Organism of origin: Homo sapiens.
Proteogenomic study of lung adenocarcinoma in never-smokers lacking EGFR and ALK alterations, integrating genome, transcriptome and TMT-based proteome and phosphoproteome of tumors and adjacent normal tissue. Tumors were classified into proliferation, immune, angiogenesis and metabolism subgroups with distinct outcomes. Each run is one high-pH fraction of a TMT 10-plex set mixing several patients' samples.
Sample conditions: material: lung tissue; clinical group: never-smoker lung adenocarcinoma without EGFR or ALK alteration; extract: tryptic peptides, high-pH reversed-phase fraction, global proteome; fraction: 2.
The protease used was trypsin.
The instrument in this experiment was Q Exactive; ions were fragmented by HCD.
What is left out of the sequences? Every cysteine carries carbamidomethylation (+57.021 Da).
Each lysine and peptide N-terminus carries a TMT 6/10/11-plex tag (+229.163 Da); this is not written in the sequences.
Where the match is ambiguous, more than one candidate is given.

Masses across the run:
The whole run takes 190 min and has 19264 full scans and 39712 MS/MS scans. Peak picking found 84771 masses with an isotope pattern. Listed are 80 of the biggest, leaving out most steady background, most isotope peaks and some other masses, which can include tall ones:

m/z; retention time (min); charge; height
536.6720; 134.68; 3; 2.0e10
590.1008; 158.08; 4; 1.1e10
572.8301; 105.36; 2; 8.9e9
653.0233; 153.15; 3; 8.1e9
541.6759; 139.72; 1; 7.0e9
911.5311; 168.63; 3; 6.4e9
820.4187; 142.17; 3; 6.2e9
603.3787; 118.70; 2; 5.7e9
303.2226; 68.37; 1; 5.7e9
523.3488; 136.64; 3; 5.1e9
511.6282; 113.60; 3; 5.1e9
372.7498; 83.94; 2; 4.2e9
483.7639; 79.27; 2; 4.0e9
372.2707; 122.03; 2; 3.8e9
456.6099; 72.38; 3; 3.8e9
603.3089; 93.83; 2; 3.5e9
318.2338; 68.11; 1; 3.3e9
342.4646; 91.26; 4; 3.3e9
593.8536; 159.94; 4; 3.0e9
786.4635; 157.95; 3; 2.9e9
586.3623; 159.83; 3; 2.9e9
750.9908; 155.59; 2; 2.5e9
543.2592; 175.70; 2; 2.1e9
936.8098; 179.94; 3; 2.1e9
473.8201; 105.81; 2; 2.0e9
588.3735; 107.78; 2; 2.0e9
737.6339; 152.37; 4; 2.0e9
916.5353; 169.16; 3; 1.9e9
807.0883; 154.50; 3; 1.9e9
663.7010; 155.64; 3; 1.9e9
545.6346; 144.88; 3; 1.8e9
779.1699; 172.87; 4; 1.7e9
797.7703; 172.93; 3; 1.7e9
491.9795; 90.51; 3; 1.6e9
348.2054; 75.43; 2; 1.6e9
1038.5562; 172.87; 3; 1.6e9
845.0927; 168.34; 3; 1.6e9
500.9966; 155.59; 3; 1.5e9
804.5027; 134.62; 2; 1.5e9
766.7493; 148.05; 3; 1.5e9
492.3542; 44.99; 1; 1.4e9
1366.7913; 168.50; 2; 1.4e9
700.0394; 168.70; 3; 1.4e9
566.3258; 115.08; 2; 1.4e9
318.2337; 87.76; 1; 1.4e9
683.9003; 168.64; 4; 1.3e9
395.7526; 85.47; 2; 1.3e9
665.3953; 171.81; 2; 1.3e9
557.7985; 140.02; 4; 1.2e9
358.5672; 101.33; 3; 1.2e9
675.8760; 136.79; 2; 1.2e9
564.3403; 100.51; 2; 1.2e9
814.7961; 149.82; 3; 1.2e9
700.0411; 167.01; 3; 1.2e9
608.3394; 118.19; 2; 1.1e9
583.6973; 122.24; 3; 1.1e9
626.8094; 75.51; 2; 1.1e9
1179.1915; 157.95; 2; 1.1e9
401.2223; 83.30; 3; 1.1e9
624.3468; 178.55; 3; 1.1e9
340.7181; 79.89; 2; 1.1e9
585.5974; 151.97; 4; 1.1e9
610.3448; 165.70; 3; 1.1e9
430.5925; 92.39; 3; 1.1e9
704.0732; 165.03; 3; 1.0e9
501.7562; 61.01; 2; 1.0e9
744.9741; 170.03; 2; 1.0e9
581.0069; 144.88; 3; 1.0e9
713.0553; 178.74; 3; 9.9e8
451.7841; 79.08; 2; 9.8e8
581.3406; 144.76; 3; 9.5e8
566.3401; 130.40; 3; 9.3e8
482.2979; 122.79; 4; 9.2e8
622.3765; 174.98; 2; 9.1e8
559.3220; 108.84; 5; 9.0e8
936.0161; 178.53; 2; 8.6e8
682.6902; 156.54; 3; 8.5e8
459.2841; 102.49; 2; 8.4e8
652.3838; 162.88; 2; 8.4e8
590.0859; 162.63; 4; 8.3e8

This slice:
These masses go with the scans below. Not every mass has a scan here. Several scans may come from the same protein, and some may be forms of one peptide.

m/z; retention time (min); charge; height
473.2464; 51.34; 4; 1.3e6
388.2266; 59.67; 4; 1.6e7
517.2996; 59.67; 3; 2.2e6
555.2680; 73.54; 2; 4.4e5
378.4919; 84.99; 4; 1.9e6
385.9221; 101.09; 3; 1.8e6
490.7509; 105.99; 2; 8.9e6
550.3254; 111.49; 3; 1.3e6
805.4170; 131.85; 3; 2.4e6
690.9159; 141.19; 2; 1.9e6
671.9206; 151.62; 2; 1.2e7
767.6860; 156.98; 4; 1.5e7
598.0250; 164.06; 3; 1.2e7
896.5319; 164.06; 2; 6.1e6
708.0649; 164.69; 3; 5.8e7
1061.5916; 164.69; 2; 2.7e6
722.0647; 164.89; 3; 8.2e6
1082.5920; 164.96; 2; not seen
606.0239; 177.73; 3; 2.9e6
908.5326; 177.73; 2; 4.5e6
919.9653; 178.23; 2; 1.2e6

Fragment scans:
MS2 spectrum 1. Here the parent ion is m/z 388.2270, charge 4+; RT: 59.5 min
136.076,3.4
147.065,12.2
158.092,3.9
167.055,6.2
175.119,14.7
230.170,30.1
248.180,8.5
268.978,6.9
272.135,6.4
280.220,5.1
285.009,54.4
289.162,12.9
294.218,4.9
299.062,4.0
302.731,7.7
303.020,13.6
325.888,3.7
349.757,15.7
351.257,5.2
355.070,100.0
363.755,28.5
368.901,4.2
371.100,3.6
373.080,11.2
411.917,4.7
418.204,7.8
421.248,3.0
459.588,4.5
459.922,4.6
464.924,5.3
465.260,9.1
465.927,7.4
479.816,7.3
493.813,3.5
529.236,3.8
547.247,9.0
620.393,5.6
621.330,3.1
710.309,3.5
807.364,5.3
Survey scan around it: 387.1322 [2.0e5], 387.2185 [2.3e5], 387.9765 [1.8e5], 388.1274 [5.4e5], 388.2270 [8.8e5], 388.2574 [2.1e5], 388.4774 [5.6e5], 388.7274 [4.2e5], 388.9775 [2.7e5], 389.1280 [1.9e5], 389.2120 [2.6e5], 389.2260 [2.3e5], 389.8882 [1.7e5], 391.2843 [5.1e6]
Marked peaks:
| m/z | ion |
|---|---|
| 175.12 | y1 +R |
| 289.16 | y2 +N |
| 418.20 | y3 +E |
| 547.25 | y4 +E |
| 710.31 | y5 +Y |
| 807.36 | y6 +P |
| 294.22 | b1 2+ +K |
| 421.25 | b6 3+ |
| 158.09 | y1-NH3 |
| 272.14 | y2-NH3 |
| 529.24 | y4-H2O |
| 363.76 | b2-NH3 2+ |
| 493.81 | b4-NH3 2+ |
| 136.08 | Imm-Y |
| 230.17 | whole tag |
Peptide call: KRPYEENR (confidence 99%)
From: Heterogeneous nuclear ribonucleoprotein U-like protein 1 (HNRNPUL1, Q9BUJ2)

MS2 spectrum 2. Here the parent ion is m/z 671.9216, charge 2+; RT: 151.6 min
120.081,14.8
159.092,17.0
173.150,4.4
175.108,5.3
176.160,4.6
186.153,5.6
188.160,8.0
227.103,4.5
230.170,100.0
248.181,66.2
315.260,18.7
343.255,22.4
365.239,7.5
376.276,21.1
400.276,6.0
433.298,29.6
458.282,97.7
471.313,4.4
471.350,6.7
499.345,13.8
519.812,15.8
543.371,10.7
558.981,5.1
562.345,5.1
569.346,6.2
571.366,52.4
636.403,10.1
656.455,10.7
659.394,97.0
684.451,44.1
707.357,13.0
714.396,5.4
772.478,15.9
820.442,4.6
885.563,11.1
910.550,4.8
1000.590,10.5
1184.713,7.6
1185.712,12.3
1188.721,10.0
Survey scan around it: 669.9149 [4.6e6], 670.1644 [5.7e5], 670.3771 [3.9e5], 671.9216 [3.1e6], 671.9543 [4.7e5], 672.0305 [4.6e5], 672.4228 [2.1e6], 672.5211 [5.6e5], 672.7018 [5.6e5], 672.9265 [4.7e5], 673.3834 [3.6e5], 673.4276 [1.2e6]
Marked peaks:
| m/z | ion |
|---|---|
| 376.28 | y1 +K |
| 433.30 | y2 +G |
| 562.35 | y3 +E |
| 659.39 | y4 +P |
| 772.48 | y5 +L |
| 885.56 | y6 +L |
| 1000.59 | y7 +D |
| 343.26 | b1 +I |
| 458.28 | b2 +D |
| 571.37 | b3 +L |
| 684.45 | b4 +L |
| 910.55 | b6 +PE |
| 315.26 | a1 |
| 543.37 | a3 |
| 656.46 | a4 |
| 227.10 | internal PE |
| 230.17 | whole tag |
Peptide call: IDLLPEGK (confidence 99%)
From: Selenocysteine-specific elongation factor (EEFSEC, P57772)

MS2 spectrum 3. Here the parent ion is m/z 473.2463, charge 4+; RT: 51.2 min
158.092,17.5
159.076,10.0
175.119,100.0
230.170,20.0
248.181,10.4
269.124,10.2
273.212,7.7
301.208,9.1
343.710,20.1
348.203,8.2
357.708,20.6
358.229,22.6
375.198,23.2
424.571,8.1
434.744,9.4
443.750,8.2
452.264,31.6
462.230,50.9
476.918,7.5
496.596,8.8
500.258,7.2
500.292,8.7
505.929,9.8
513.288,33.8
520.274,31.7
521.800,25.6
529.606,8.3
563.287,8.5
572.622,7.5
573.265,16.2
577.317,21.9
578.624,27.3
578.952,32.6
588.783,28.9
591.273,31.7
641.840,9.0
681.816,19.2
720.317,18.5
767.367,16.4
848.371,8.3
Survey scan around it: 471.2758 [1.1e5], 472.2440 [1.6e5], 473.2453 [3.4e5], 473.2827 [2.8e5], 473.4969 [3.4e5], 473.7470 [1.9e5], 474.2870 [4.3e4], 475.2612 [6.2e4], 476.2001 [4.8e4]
Marked peaks:
| m/z | ion |
|---|---|
| 175.12 | y1 +R |
| 375.20 | y3 +AE |
| 462.23 | y4 +S |
| 591.27 | y5 +E |
| 720.32 | y6 +E |
| 848.37 | y7 +Q |
| 588.78 | y10 2+ +ATR |
| 681.82 | y12 2+ +GE |
| 301.21 | b1 +A |
| 358.23 | b2 +G |
| 357.71 | b5 2+ +R[+14.0157]GE |
| 443.75 | b7 2+ +AT |
| 521.80 | b8 2+ +R |
| 348.20 | b8 3+ |
| 476.92 | b11 3+ +QEE |
| 505.93 | b12 3+ +S |
| 529.61 | b13 3+ +A |
| 572.62 | b14 3+ +E |
| 158.09 | y1-NH3 |
| 573.27 | y5-H2O |
| 434.74 | b7-H2O 2+ |
| 513.29 | b8-NH3 2+ |
| 577.32 | b9-NH3 2+ |
| 641.84 | b10-NH3 2+ |
| 273.21 | a1 |
| 159.08 | internal SA |
| 230.17 | whole tag |
Peptide call: AGR[+14.0157]GEATRQEESAER (confidence 85%)
From: Selenocysteine-specific elongation factor (EEFSEC, P57772)

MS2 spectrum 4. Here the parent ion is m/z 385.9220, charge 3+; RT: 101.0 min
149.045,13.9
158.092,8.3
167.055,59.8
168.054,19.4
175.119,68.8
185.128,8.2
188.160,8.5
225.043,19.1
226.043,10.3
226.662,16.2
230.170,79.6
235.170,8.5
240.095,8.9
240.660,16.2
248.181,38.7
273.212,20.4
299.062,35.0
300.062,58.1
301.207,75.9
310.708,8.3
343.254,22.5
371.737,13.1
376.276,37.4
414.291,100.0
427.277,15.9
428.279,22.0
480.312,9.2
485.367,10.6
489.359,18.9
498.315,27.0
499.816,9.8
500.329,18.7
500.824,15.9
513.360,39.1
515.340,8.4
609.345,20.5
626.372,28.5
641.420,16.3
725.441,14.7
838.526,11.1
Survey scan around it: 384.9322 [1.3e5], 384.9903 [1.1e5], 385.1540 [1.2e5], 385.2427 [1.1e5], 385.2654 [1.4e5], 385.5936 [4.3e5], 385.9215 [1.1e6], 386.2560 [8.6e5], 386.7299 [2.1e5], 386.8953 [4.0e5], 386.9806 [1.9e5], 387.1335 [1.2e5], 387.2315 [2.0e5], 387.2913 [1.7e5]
Marked peaks:
| m/z | ion |
|---|---|
| 175.12 | y1 +R |
| 515.34 | y4 +ALR |
| 371.74 | y6 2+ +VQ |
| 428.28 | y7 2+ +L |
| 301.21 | b1 +A |
| 414.29 | b2 +L |
| 513.36 | b3 +V |
| 641.42 | b4 +Q |
| 158.09 | y1-NH3 |
| 427.28 | y3-NH3 |
| 498.32 | y4-NH3 |
| 626.37 | y5-NH3 |
| 725.44 | y6-NH3 |
| 838.53 | y7-NH3 |
| 273.21 | a1 |
| 485.37 | a3 |
| 185.13 | internal AL |
| 230.17 | whole tag |
Peptide call: ALVQALRR (confidence 99%)
From: Calcium-independent phospholipase A2-gamma (PNPLA8, Q9NP80)

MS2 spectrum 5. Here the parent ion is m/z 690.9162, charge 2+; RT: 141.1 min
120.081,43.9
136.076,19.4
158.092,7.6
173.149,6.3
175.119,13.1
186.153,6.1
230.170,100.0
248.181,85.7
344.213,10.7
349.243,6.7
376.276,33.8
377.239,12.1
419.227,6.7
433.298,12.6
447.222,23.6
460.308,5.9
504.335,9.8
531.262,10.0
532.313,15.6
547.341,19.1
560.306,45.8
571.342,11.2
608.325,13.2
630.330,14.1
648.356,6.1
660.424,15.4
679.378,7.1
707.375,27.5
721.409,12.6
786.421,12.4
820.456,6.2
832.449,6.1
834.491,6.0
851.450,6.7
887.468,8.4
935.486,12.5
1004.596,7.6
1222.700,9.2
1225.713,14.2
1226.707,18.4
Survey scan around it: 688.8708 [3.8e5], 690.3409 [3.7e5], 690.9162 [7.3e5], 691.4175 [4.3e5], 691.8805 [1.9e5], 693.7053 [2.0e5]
Marked peaks:
| m/z | ion |
|---|---|
| 376.28 | y1 +K |
| 547.34 | y3 +GN |
| 660.42 | y4 +L |
| 1004.60 | y8 |
| 377.24 | b1 +F |
| 608.33 | b4 +SGS |
| 721.41 | b5 +I |
| 834.49 | b6 +L |
| 349.24 | a1 |
| 120.08 | Imm-F |
| 230.17 | whole tag |
Peptide call: FSGSILGNK (confidence 50%) / FSGSLIGNK (confidence 50%)
From: Immunoglobulin lambda variable 8-61 (IGLV8-61, A0A075B6I0)

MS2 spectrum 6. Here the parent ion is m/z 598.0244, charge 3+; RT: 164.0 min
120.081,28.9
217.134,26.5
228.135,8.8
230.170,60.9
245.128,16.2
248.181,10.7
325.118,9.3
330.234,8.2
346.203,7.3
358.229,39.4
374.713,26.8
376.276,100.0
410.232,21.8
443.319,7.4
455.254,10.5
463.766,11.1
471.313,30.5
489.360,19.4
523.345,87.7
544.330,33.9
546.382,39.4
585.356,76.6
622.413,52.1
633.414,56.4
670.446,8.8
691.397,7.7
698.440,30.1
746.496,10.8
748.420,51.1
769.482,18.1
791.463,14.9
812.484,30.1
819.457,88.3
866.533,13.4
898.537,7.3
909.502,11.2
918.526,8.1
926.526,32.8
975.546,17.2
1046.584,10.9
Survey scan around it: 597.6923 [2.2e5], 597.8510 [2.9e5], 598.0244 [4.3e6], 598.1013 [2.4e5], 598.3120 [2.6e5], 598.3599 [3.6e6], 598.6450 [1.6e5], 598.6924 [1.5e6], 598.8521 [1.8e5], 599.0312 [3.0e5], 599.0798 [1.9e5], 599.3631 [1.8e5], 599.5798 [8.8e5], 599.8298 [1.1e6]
Marked peaks:
| m/z | ion |
|---|---|
| 376.28 | y1 +K |
| 489.36 | y2 +I |
| 546.38 | y3 +G |
| 633.41 | y4 +S |
| 746.50 | y5 +L |
| 544.33 | b3 +SLN |
| 691.40 | b4 +F |
| 748.42 | b5 +G |
| 819.46 | b6 +A |
| 918.53 | b7 +V |
| 975.55 | b8 +G |
| 1046.58 | b9 +A |
| 791.46 | a6 |
| 228.14 | internal LN |
| 120.08 | Imm-F |
| 230.17 | whole tag |
Peptide call: SLNFGAVGALSGIK (confidence 90%)
From: Threonine aspartase 1 (TASP1, Q9H6P5)
Looks chimeric with: QININNPFVFK [z=3] - b2 471.31, y2 523.35, b3 585.36, y3 622.41, b4 698.44, y4 769.48, b5 812.48, y5 866.53, b6 926.53

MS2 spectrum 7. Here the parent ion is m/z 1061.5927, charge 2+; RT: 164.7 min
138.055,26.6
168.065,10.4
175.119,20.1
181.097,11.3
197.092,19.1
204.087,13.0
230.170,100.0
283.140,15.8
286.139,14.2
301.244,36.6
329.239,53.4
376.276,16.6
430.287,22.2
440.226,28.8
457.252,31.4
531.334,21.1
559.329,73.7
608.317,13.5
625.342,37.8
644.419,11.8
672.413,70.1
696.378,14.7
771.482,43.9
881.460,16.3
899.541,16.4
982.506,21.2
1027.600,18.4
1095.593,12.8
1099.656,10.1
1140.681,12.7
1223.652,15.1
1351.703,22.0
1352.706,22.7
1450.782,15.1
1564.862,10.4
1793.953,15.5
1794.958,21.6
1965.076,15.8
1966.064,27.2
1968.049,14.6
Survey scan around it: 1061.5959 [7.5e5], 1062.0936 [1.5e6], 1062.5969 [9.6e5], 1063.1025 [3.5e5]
Marked peaks:
| m/z | ion |
|---|---|
| 175.12 | y1 +R |
| 457.25 | y4 +PGQ |
| 625.34 | y6 +PA |
| 696.38 | y7 +A |
| 881.46 | y9 +GQ |
| 982.51 | y10 +T |
| 1095.59 | y11 +L |
| 1223.65 | y12 +Q |
| 1351.70 | y13 +Q |
| 1450.78 | y14 +V |
| 1793.95 | y17 +TEL |
| 329.24 | b1 +V |
| 430.29 | b2 +T |
| 559.33 | b3 +E |
| 672.41 | b4 +L |
| 771.48 | b5 +V |
| 899.54 | b6 +Q |
| 1027.60 | b7 +Q |
| 1140.68 | b8 +L |
| 440.23 | y4-NH3 |
| 608.32 | y6-NH3 |
| 301.24 | a1 |
| 531.33 | a3 |
| 644.42 | a4 |
| 283.14 | internal PGQ |
| 230.17 | whole tag |
| 1352.71 | y13 iso1 |
| 1794.96 | y17 iso1 |
Peptide call: VTELVQQLTGQAPAPGQR (confidence 99%)
From: Ubiquitin-like modifier-activating enzyme 7 (UBA7, P41226)

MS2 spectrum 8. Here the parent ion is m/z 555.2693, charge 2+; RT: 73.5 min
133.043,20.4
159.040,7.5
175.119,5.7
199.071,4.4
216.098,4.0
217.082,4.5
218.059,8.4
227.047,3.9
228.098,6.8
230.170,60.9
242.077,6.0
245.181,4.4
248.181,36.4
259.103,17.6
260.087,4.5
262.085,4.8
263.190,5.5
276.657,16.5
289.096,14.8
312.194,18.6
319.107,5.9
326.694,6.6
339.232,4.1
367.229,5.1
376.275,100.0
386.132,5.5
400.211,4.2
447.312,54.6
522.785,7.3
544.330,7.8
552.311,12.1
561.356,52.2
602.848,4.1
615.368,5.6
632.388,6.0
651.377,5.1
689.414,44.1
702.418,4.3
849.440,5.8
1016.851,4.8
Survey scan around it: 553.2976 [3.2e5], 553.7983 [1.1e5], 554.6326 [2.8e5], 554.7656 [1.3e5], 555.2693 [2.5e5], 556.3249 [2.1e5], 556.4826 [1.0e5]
Marked peaks: no assignments
Peptide call: not identified

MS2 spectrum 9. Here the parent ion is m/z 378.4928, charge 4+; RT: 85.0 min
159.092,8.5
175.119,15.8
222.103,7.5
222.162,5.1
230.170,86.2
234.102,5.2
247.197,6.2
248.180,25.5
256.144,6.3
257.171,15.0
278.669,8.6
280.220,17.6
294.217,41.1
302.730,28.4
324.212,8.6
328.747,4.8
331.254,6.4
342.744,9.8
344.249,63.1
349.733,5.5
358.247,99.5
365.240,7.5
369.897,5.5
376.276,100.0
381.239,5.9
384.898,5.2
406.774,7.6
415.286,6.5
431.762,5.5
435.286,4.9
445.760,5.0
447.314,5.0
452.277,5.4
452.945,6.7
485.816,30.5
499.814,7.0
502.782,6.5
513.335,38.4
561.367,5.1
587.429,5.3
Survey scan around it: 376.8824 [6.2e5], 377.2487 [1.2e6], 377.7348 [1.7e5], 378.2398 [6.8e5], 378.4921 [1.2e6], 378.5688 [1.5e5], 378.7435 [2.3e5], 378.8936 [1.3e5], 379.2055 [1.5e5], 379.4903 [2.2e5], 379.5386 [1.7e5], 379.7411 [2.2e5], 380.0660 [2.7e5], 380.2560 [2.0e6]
Marked peaks:
| m/z | ion |
|---|---|
| 376.28 | y1 +K |
| 587.43 | b1 +K |
| 294.22 | b1 2+ |
| 358.25 | b3 2+ +AG |
| 406.77 | b4 2+ +P |
| 349.73 | b3-NH3 2+ |
| 230.17 | whole tag |
Peptide call: KAGPPPEK (confidence 80%)
From: Heterogeneous nuclear ribonucleoprotein U-like protein 1 (HNRNPUL1, Q9BUJ2), if the peptide is right

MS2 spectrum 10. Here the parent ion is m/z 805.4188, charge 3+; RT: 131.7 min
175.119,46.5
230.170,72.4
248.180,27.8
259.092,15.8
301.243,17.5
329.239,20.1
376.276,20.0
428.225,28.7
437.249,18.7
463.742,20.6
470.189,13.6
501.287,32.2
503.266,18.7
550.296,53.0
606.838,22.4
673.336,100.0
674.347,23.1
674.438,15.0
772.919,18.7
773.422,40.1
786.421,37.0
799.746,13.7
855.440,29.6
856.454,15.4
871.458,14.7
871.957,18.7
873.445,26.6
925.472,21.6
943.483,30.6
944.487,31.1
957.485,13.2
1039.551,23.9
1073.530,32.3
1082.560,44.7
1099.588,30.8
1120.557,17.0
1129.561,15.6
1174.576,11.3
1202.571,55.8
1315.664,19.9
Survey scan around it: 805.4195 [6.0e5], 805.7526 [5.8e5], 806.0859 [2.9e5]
Marked peaks:
| m/z | ion |
|---|---|
| 175.12 | y1 +R |
| 437.25 | y7 2+ |
| 1099.59 | y9 +PE |
| 550.30 | y9 2+ |
| 606.84 | y10 2+ +I |
| 871.46 | y15 2+ |
| 957.49 | y17 2+ +GD |
| 329.24 | b1 +V |
| 501.29 | b3 +GD |
| 673.34 | b5 +GD |
| 786.42 | b6 +L |
| 873.45 | b7 +S |
| 944.49 | b8 +A |
| 1073.53 | b9 +E |
| 1202.57 | b10 +E |
| 1315.66 | b11 +I |
| 1120.56 | b19 2+ |
| 1082.56 | y9-NH3 |
| 855.44 | b7-H2O |
| 301.24 | a1 |
| 1174.58 | a10 |
| 799.75 | parent-NH3 3+ |
| 259.09 | internal EE |
| 470.19 | internal PENE |
| 230.17 | whole tag |
| 871.96 | y15 2+ iso1 |
Peptide call: VGDGDLSAEEIPENEVSLRR (confidence 99%)
From: Ribosomal RNA processing protein 1 homolog B (RRP1B, Q14684)

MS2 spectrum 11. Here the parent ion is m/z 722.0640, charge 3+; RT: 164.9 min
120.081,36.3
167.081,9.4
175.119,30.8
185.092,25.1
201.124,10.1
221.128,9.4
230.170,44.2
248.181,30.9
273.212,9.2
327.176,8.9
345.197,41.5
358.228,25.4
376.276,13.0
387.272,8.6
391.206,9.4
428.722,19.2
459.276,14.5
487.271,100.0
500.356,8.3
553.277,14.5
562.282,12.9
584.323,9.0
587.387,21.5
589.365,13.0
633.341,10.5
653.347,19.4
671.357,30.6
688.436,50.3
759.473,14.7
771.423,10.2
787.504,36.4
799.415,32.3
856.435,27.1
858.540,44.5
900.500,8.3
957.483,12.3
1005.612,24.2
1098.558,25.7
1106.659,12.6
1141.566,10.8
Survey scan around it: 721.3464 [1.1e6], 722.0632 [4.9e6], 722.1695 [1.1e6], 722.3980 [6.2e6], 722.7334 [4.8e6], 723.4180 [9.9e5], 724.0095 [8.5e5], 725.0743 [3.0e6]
Marked peaks:
| m/z | ion |
|---|---|
| 387.27 | y3 +LRV |
| 500.36 | y4 +I |
| 587.39 | y5 +S |
| 688.44 | y6 +T |
| 787.50 | y7 +V |
| 858.54 | y8 +A |
| 1005.61 | y9 +F |
| 1106.66 | y10 +T |
| 358.23 | b1 +Q |
| 487.27 | b2 +E |
| 584.32 | b3 +P |
| 671.36 | b4 +S |
| 799.42 | b5 +Q |
| 856.44 | b6 +G |
| 957.48 | b7 +T |
| 653.35 | b4-H2O |
| 1141.57 | b9-H2O |
| 459.28 | a2 |
| 771.42 | a5 |
| 167.08 | internal PS-H2O |
| 185.09 | internal PS |
| 201.12 | internal VT |
| 120.08 | Imm-F |
| 230.17 | whole tag |
Peptide call: QEPSQGTTTFAVTSILRV (confidence 99%)
From: Immunoglobulin heavy constant alpha 1 (IGHA1, P01876)

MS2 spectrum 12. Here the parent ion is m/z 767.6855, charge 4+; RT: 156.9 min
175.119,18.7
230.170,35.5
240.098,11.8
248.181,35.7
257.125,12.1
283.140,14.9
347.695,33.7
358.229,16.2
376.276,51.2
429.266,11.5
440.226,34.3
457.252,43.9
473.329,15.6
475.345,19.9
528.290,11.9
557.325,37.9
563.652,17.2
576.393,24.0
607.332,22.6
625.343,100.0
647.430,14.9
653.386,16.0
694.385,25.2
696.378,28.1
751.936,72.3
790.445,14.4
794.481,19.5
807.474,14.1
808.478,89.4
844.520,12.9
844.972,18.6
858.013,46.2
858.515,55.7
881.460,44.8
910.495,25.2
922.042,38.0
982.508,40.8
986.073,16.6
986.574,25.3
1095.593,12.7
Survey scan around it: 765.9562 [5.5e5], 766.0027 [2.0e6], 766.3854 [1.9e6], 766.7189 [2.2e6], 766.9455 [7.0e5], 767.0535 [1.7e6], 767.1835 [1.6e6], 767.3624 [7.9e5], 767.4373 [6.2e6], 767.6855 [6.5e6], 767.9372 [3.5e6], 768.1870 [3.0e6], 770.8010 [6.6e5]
Marked peaks:
| m/z | ion |
|---|---|
| 175.12 | y1 +R |
| 457.25 | y4 +PGQ |
| 528.29 | y5 +A |
| 625.34 | y6 +P |
| 696.38 | y7 +A |
| 881.46 | y9 +GQ |
| 982.51 | y10 +T |
| 1095.59 | y11 +L |
| 358.23 | b1 +Q |
| 429.27 | b2 +A |
| 557.33 | b3 +Q |
| 694.39 | b4 +H |
| 347.70 | b4 2+ |
| 807.47 | b5 +L |
| 751.94 | b11 2+ |
| 808.48 | b12 2+ +L |
| 858.01 | b13 2+ +V |
| 922.04 | b14 2+ +Q |
| 986.07 | b15 2+ +Q |
| 440.23 | y4-NH3 |
| 790.45 | b5-NH3 |
| 257.13 | internal QQ |
| 283.14 | internal PGQ |
| 230.17 | whole tag |
| 858.52 | b13 2+ iso1 |
| 986.57 | b15 2+ iso1 |
Peptide call: QAQHLPLRVTELVQQLTGQAPAPGQR with an M+2 precursor (confidence 99%)
From: Ubiquitin-like modifier-activating enzyme 7 (UBA7, P41226)

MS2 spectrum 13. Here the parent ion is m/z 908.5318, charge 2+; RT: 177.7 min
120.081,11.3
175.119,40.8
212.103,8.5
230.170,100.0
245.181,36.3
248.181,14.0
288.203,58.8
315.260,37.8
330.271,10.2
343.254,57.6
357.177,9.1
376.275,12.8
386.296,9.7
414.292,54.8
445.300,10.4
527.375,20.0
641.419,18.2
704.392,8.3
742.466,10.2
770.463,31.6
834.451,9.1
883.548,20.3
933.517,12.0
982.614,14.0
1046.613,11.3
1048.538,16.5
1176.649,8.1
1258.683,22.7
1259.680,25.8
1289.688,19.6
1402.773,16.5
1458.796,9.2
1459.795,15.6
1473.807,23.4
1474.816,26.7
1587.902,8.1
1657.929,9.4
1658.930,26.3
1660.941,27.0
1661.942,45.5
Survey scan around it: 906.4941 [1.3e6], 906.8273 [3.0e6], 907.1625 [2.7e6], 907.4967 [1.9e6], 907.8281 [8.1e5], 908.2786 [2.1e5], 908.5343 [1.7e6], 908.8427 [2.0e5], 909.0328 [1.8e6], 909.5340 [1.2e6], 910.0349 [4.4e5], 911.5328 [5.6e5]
Marked peaks:
| m/z | ion |
|---|---|
| 175.12 | y1 +R |
| 834.45 | y7 |
| 933.52 | y8 +V |
| 1046.61 | y9 +L |
| 1289.69 | y11 +NE |
| 1402.77 | y12 +L |
| 1473.81 | y13 +A |
| 343.25 | b1 +L |
| 414.29 | b2 +A |
| 527.38 | b3 +L |
| 641.42 | b4 +N |
| 770.46 | b5 +E |
| 883.55 | b6 +L |
| 982.61 | b7 +V |
| 315.26 | a1 |
| 386.30 | a2 |
| 742.47 | a5 |
| 357.18 | internal LNE |
| 230.17 | whole tag |
| 1474.82 | y13 iso1 |
Peptide call: LALNELVTLTCLAR (confidence 99%)
From: Immunoglobulin heavy constant alpha 1 (IGHA1, P01876) (or a close relative)

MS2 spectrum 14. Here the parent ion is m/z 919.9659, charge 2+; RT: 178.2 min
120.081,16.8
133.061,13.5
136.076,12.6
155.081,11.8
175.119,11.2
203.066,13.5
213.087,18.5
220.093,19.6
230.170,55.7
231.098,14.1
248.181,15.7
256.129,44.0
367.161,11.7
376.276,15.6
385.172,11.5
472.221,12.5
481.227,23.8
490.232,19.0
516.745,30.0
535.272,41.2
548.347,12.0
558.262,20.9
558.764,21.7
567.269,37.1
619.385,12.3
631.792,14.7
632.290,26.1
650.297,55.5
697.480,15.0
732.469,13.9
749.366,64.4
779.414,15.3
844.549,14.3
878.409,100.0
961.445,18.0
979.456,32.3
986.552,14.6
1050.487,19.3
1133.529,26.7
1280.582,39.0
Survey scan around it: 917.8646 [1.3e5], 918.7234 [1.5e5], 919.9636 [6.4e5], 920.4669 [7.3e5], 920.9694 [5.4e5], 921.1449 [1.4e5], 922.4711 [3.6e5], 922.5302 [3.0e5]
Marked peaks:
| m/z | ion |
|---|---|
| 133.06 | y1 +N |
| 220.09 | y2 +S |
| 535.27 | b2 +SW[+31.9898] |
| 650.30 | b3 +D |
| 749.37 | b4 +V |
| 878.41 | b5 +E |
| 979.46 | b6 +T |
| 1050.49 | b7 +A |
| 1280.58 | b9 +TE |
| 203.07 | y2-NH3 |
| 632.29 | b3-H2O |
| 961.45 | b6-H2O |
| 1133.53 | b8-H2O |
| 213.09 | internal ET-H2O |
| 231.10 | internal ET |
| 230.17 | whole tag |
Peptide call: SW[+31.9898]DVETATELLLSN (confidence 85%)
From: Ubiquitin-conjugating enzyme E2 K (UBE2K, P61086)

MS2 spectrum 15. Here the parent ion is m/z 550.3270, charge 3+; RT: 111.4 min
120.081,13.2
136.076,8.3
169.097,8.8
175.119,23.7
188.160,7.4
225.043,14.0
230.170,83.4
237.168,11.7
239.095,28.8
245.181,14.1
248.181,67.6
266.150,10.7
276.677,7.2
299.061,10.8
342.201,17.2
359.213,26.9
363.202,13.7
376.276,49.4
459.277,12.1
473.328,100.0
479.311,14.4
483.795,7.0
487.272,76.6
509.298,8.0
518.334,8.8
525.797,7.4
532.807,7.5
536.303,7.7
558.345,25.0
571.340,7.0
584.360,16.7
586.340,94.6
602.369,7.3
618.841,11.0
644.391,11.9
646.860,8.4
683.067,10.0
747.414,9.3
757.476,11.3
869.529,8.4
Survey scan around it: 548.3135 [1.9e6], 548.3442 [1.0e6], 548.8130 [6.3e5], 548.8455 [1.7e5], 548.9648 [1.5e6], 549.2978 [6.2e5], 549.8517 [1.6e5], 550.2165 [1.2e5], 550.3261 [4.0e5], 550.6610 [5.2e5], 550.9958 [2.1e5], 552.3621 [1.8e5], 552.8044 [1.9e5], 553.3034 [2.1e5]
Marked peaks:
| m/z | ion |
|---|---|
| 376.28 | y1 +K |
| 473.33 | y2 +P |
| 237.17 | y2 2+ |
| 602.37 | y3 +E |
| 869.53 | y6 +PAV |
| 483.80 | y7 2+ +P |
| 359.21 | b1 +E |
| 487.27 | b2 +Q |
| 586.34 | b3 +V |
| 584.36 | y3-H2O |
| 459.28 | a2 |
| 558.35 | a3 |
| 169.10 | internal PA |
| 266.15 | internal PPA |
| 363.20 | internal PPPA |
| 230.17 | whole tag |
Peptide call: EQVPPPAVEPK (confidence 99%)
From: Transmembrane protein 214 (TMEM214, Q6NUQ4)

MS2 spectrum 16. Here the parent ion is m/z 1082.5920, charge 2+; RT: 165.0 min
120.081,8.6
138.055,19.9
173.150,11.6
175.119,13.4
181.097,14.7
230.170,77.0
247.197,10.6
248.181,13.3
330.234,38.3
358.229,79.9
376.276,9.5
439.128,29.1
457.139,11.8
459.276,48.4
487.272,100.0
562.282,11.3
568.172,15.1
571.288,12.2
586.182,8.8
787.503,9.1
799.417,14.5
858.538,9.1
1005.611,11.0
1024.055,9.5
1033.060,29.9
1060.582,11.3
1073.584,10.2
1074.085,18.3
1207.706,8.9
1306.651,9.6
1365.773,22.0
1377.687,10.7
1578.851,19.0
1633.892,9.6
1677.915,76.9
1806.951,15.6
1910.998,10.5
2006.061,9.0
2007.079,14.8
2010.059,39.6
The same neutral mass as scan 11, at another charge and at about the same time. Shared peaks include scan 11's b1, b2, b5, y7, y8 and y9.
Marked peaks:
| m/z | ion |
|---|---|
| 787.50 | y7 |
| 858.54 | y8 +A |
| 1005.61 | y9 +F |
| 1207.71 | y11 +TT |
| 1365.77 | y13 +GT |
| 1677.92 | y16 +PSQ |
| 1806.95 | y17 +E |
| 358.23 | b1 +Q |
| 487.27 | b2 +E |
| 799.42 | b5 +PSQ |
| 1306.65 | b10 |
| 1377.69 | b11 +A |
| 1024.06 | b17 2+ |
| 330.23 | a1 |
| 459.28 | a2 |
| 1073.58 | parent-H2O 2+ |
| 1074.09 | parent-NH3 2+ |
| 120.08 | Imm-F |
| 230.17 | whole tag |
Peptide call: QEPSQGTTTFAVTSILRV (confidence 90%)
From: Immunoglobulin heavy constant alpha 1 (IGHA1, P01876)

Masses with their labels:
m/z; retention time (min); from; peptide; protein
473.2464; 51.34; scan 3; AGR[+14.0157]GEATRQEESAER; EEFSEC
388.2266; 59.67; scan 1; KRPYEENR; HNRNPUL1
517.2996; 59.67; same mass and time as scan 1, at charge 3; KRPYEENR; HNRNPUL1
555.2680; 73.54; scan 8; unknown; -
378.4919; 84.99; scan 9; KAGPPPEK (uncertain); HNRNPUL1, if the peptide is right
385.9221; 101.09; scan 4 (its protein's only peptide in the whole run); ALVQALRR; PNPLA8 (rests on one peptide)
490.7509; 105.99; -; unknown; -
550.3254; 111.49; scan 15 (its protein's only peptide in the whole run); EQVPPPAVEPK; TMEM214 (rests on one peptide)
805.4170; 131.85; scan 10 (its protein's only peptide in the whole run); VGDGDLSAEEIPENEVSLRR; RRP1B (rests on one peptide)
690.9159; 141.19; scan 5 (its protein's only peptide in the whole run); FSGSILGNK (I or L uncertain); IGLV8-61 (rests on one peptide)
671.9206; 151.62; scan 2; IDLLPEGK; EEFSEC
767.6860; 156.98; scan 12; QAQHLPLRVTELVQQLTGQAPAPGQR with an M+2 precursor; UBA7
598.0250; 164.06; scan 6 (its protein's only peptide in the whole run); SLNFGAVGALSGIK; TASP1 (rests on one peptide)
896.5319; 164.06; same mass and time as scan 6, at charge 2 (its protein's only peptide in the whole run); SLNFGAVGALSGIK; TASP1 (rests on one peptide)
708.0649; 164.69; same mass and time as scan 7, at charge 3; VTELVQQLTGQAPAPGQR; UBA7
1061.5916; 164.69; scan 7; VTELVQQLTGQAPAPGQR; UBA7
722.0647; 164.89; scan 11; QEPSQGTTTFAVTSILRV; IGHA1
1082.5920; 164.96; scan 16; QEPSQGTTTFAVTSILRV; IGHA1
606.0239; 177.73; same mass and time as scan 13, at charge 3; LALNELVTLTCLAR; IGHA1 (or a close relative)
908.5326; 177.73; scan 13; LALNELVTLTCLAR; IGHA1 (or a close relative)
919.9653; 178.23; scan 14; SW[+31.9898]DVETATELLLSN; UBE2K

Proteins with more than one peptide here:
- Scans 2 and 3: 2 peptides of Selenocysteine-specific elongation factor (EEFSEC, P57772). These scans cover residues 148-155 and 554-568 of its 596 residues.
- Scans 7 and 12: 2 peptides of Ubiquitin-like modifier-activating enzyme 7 (UBA7, P41226). These scans cover residues 963-988 of its 1012 residues.
- Scans 11, 13 and 16: 2 peptides of Immunoglobulin heavy constant alpha 1 (IGHA1, P01876). These scans cover residues 240-253 and 283-300 of its 398 residues. 1 of the peptides could also come from a close relative.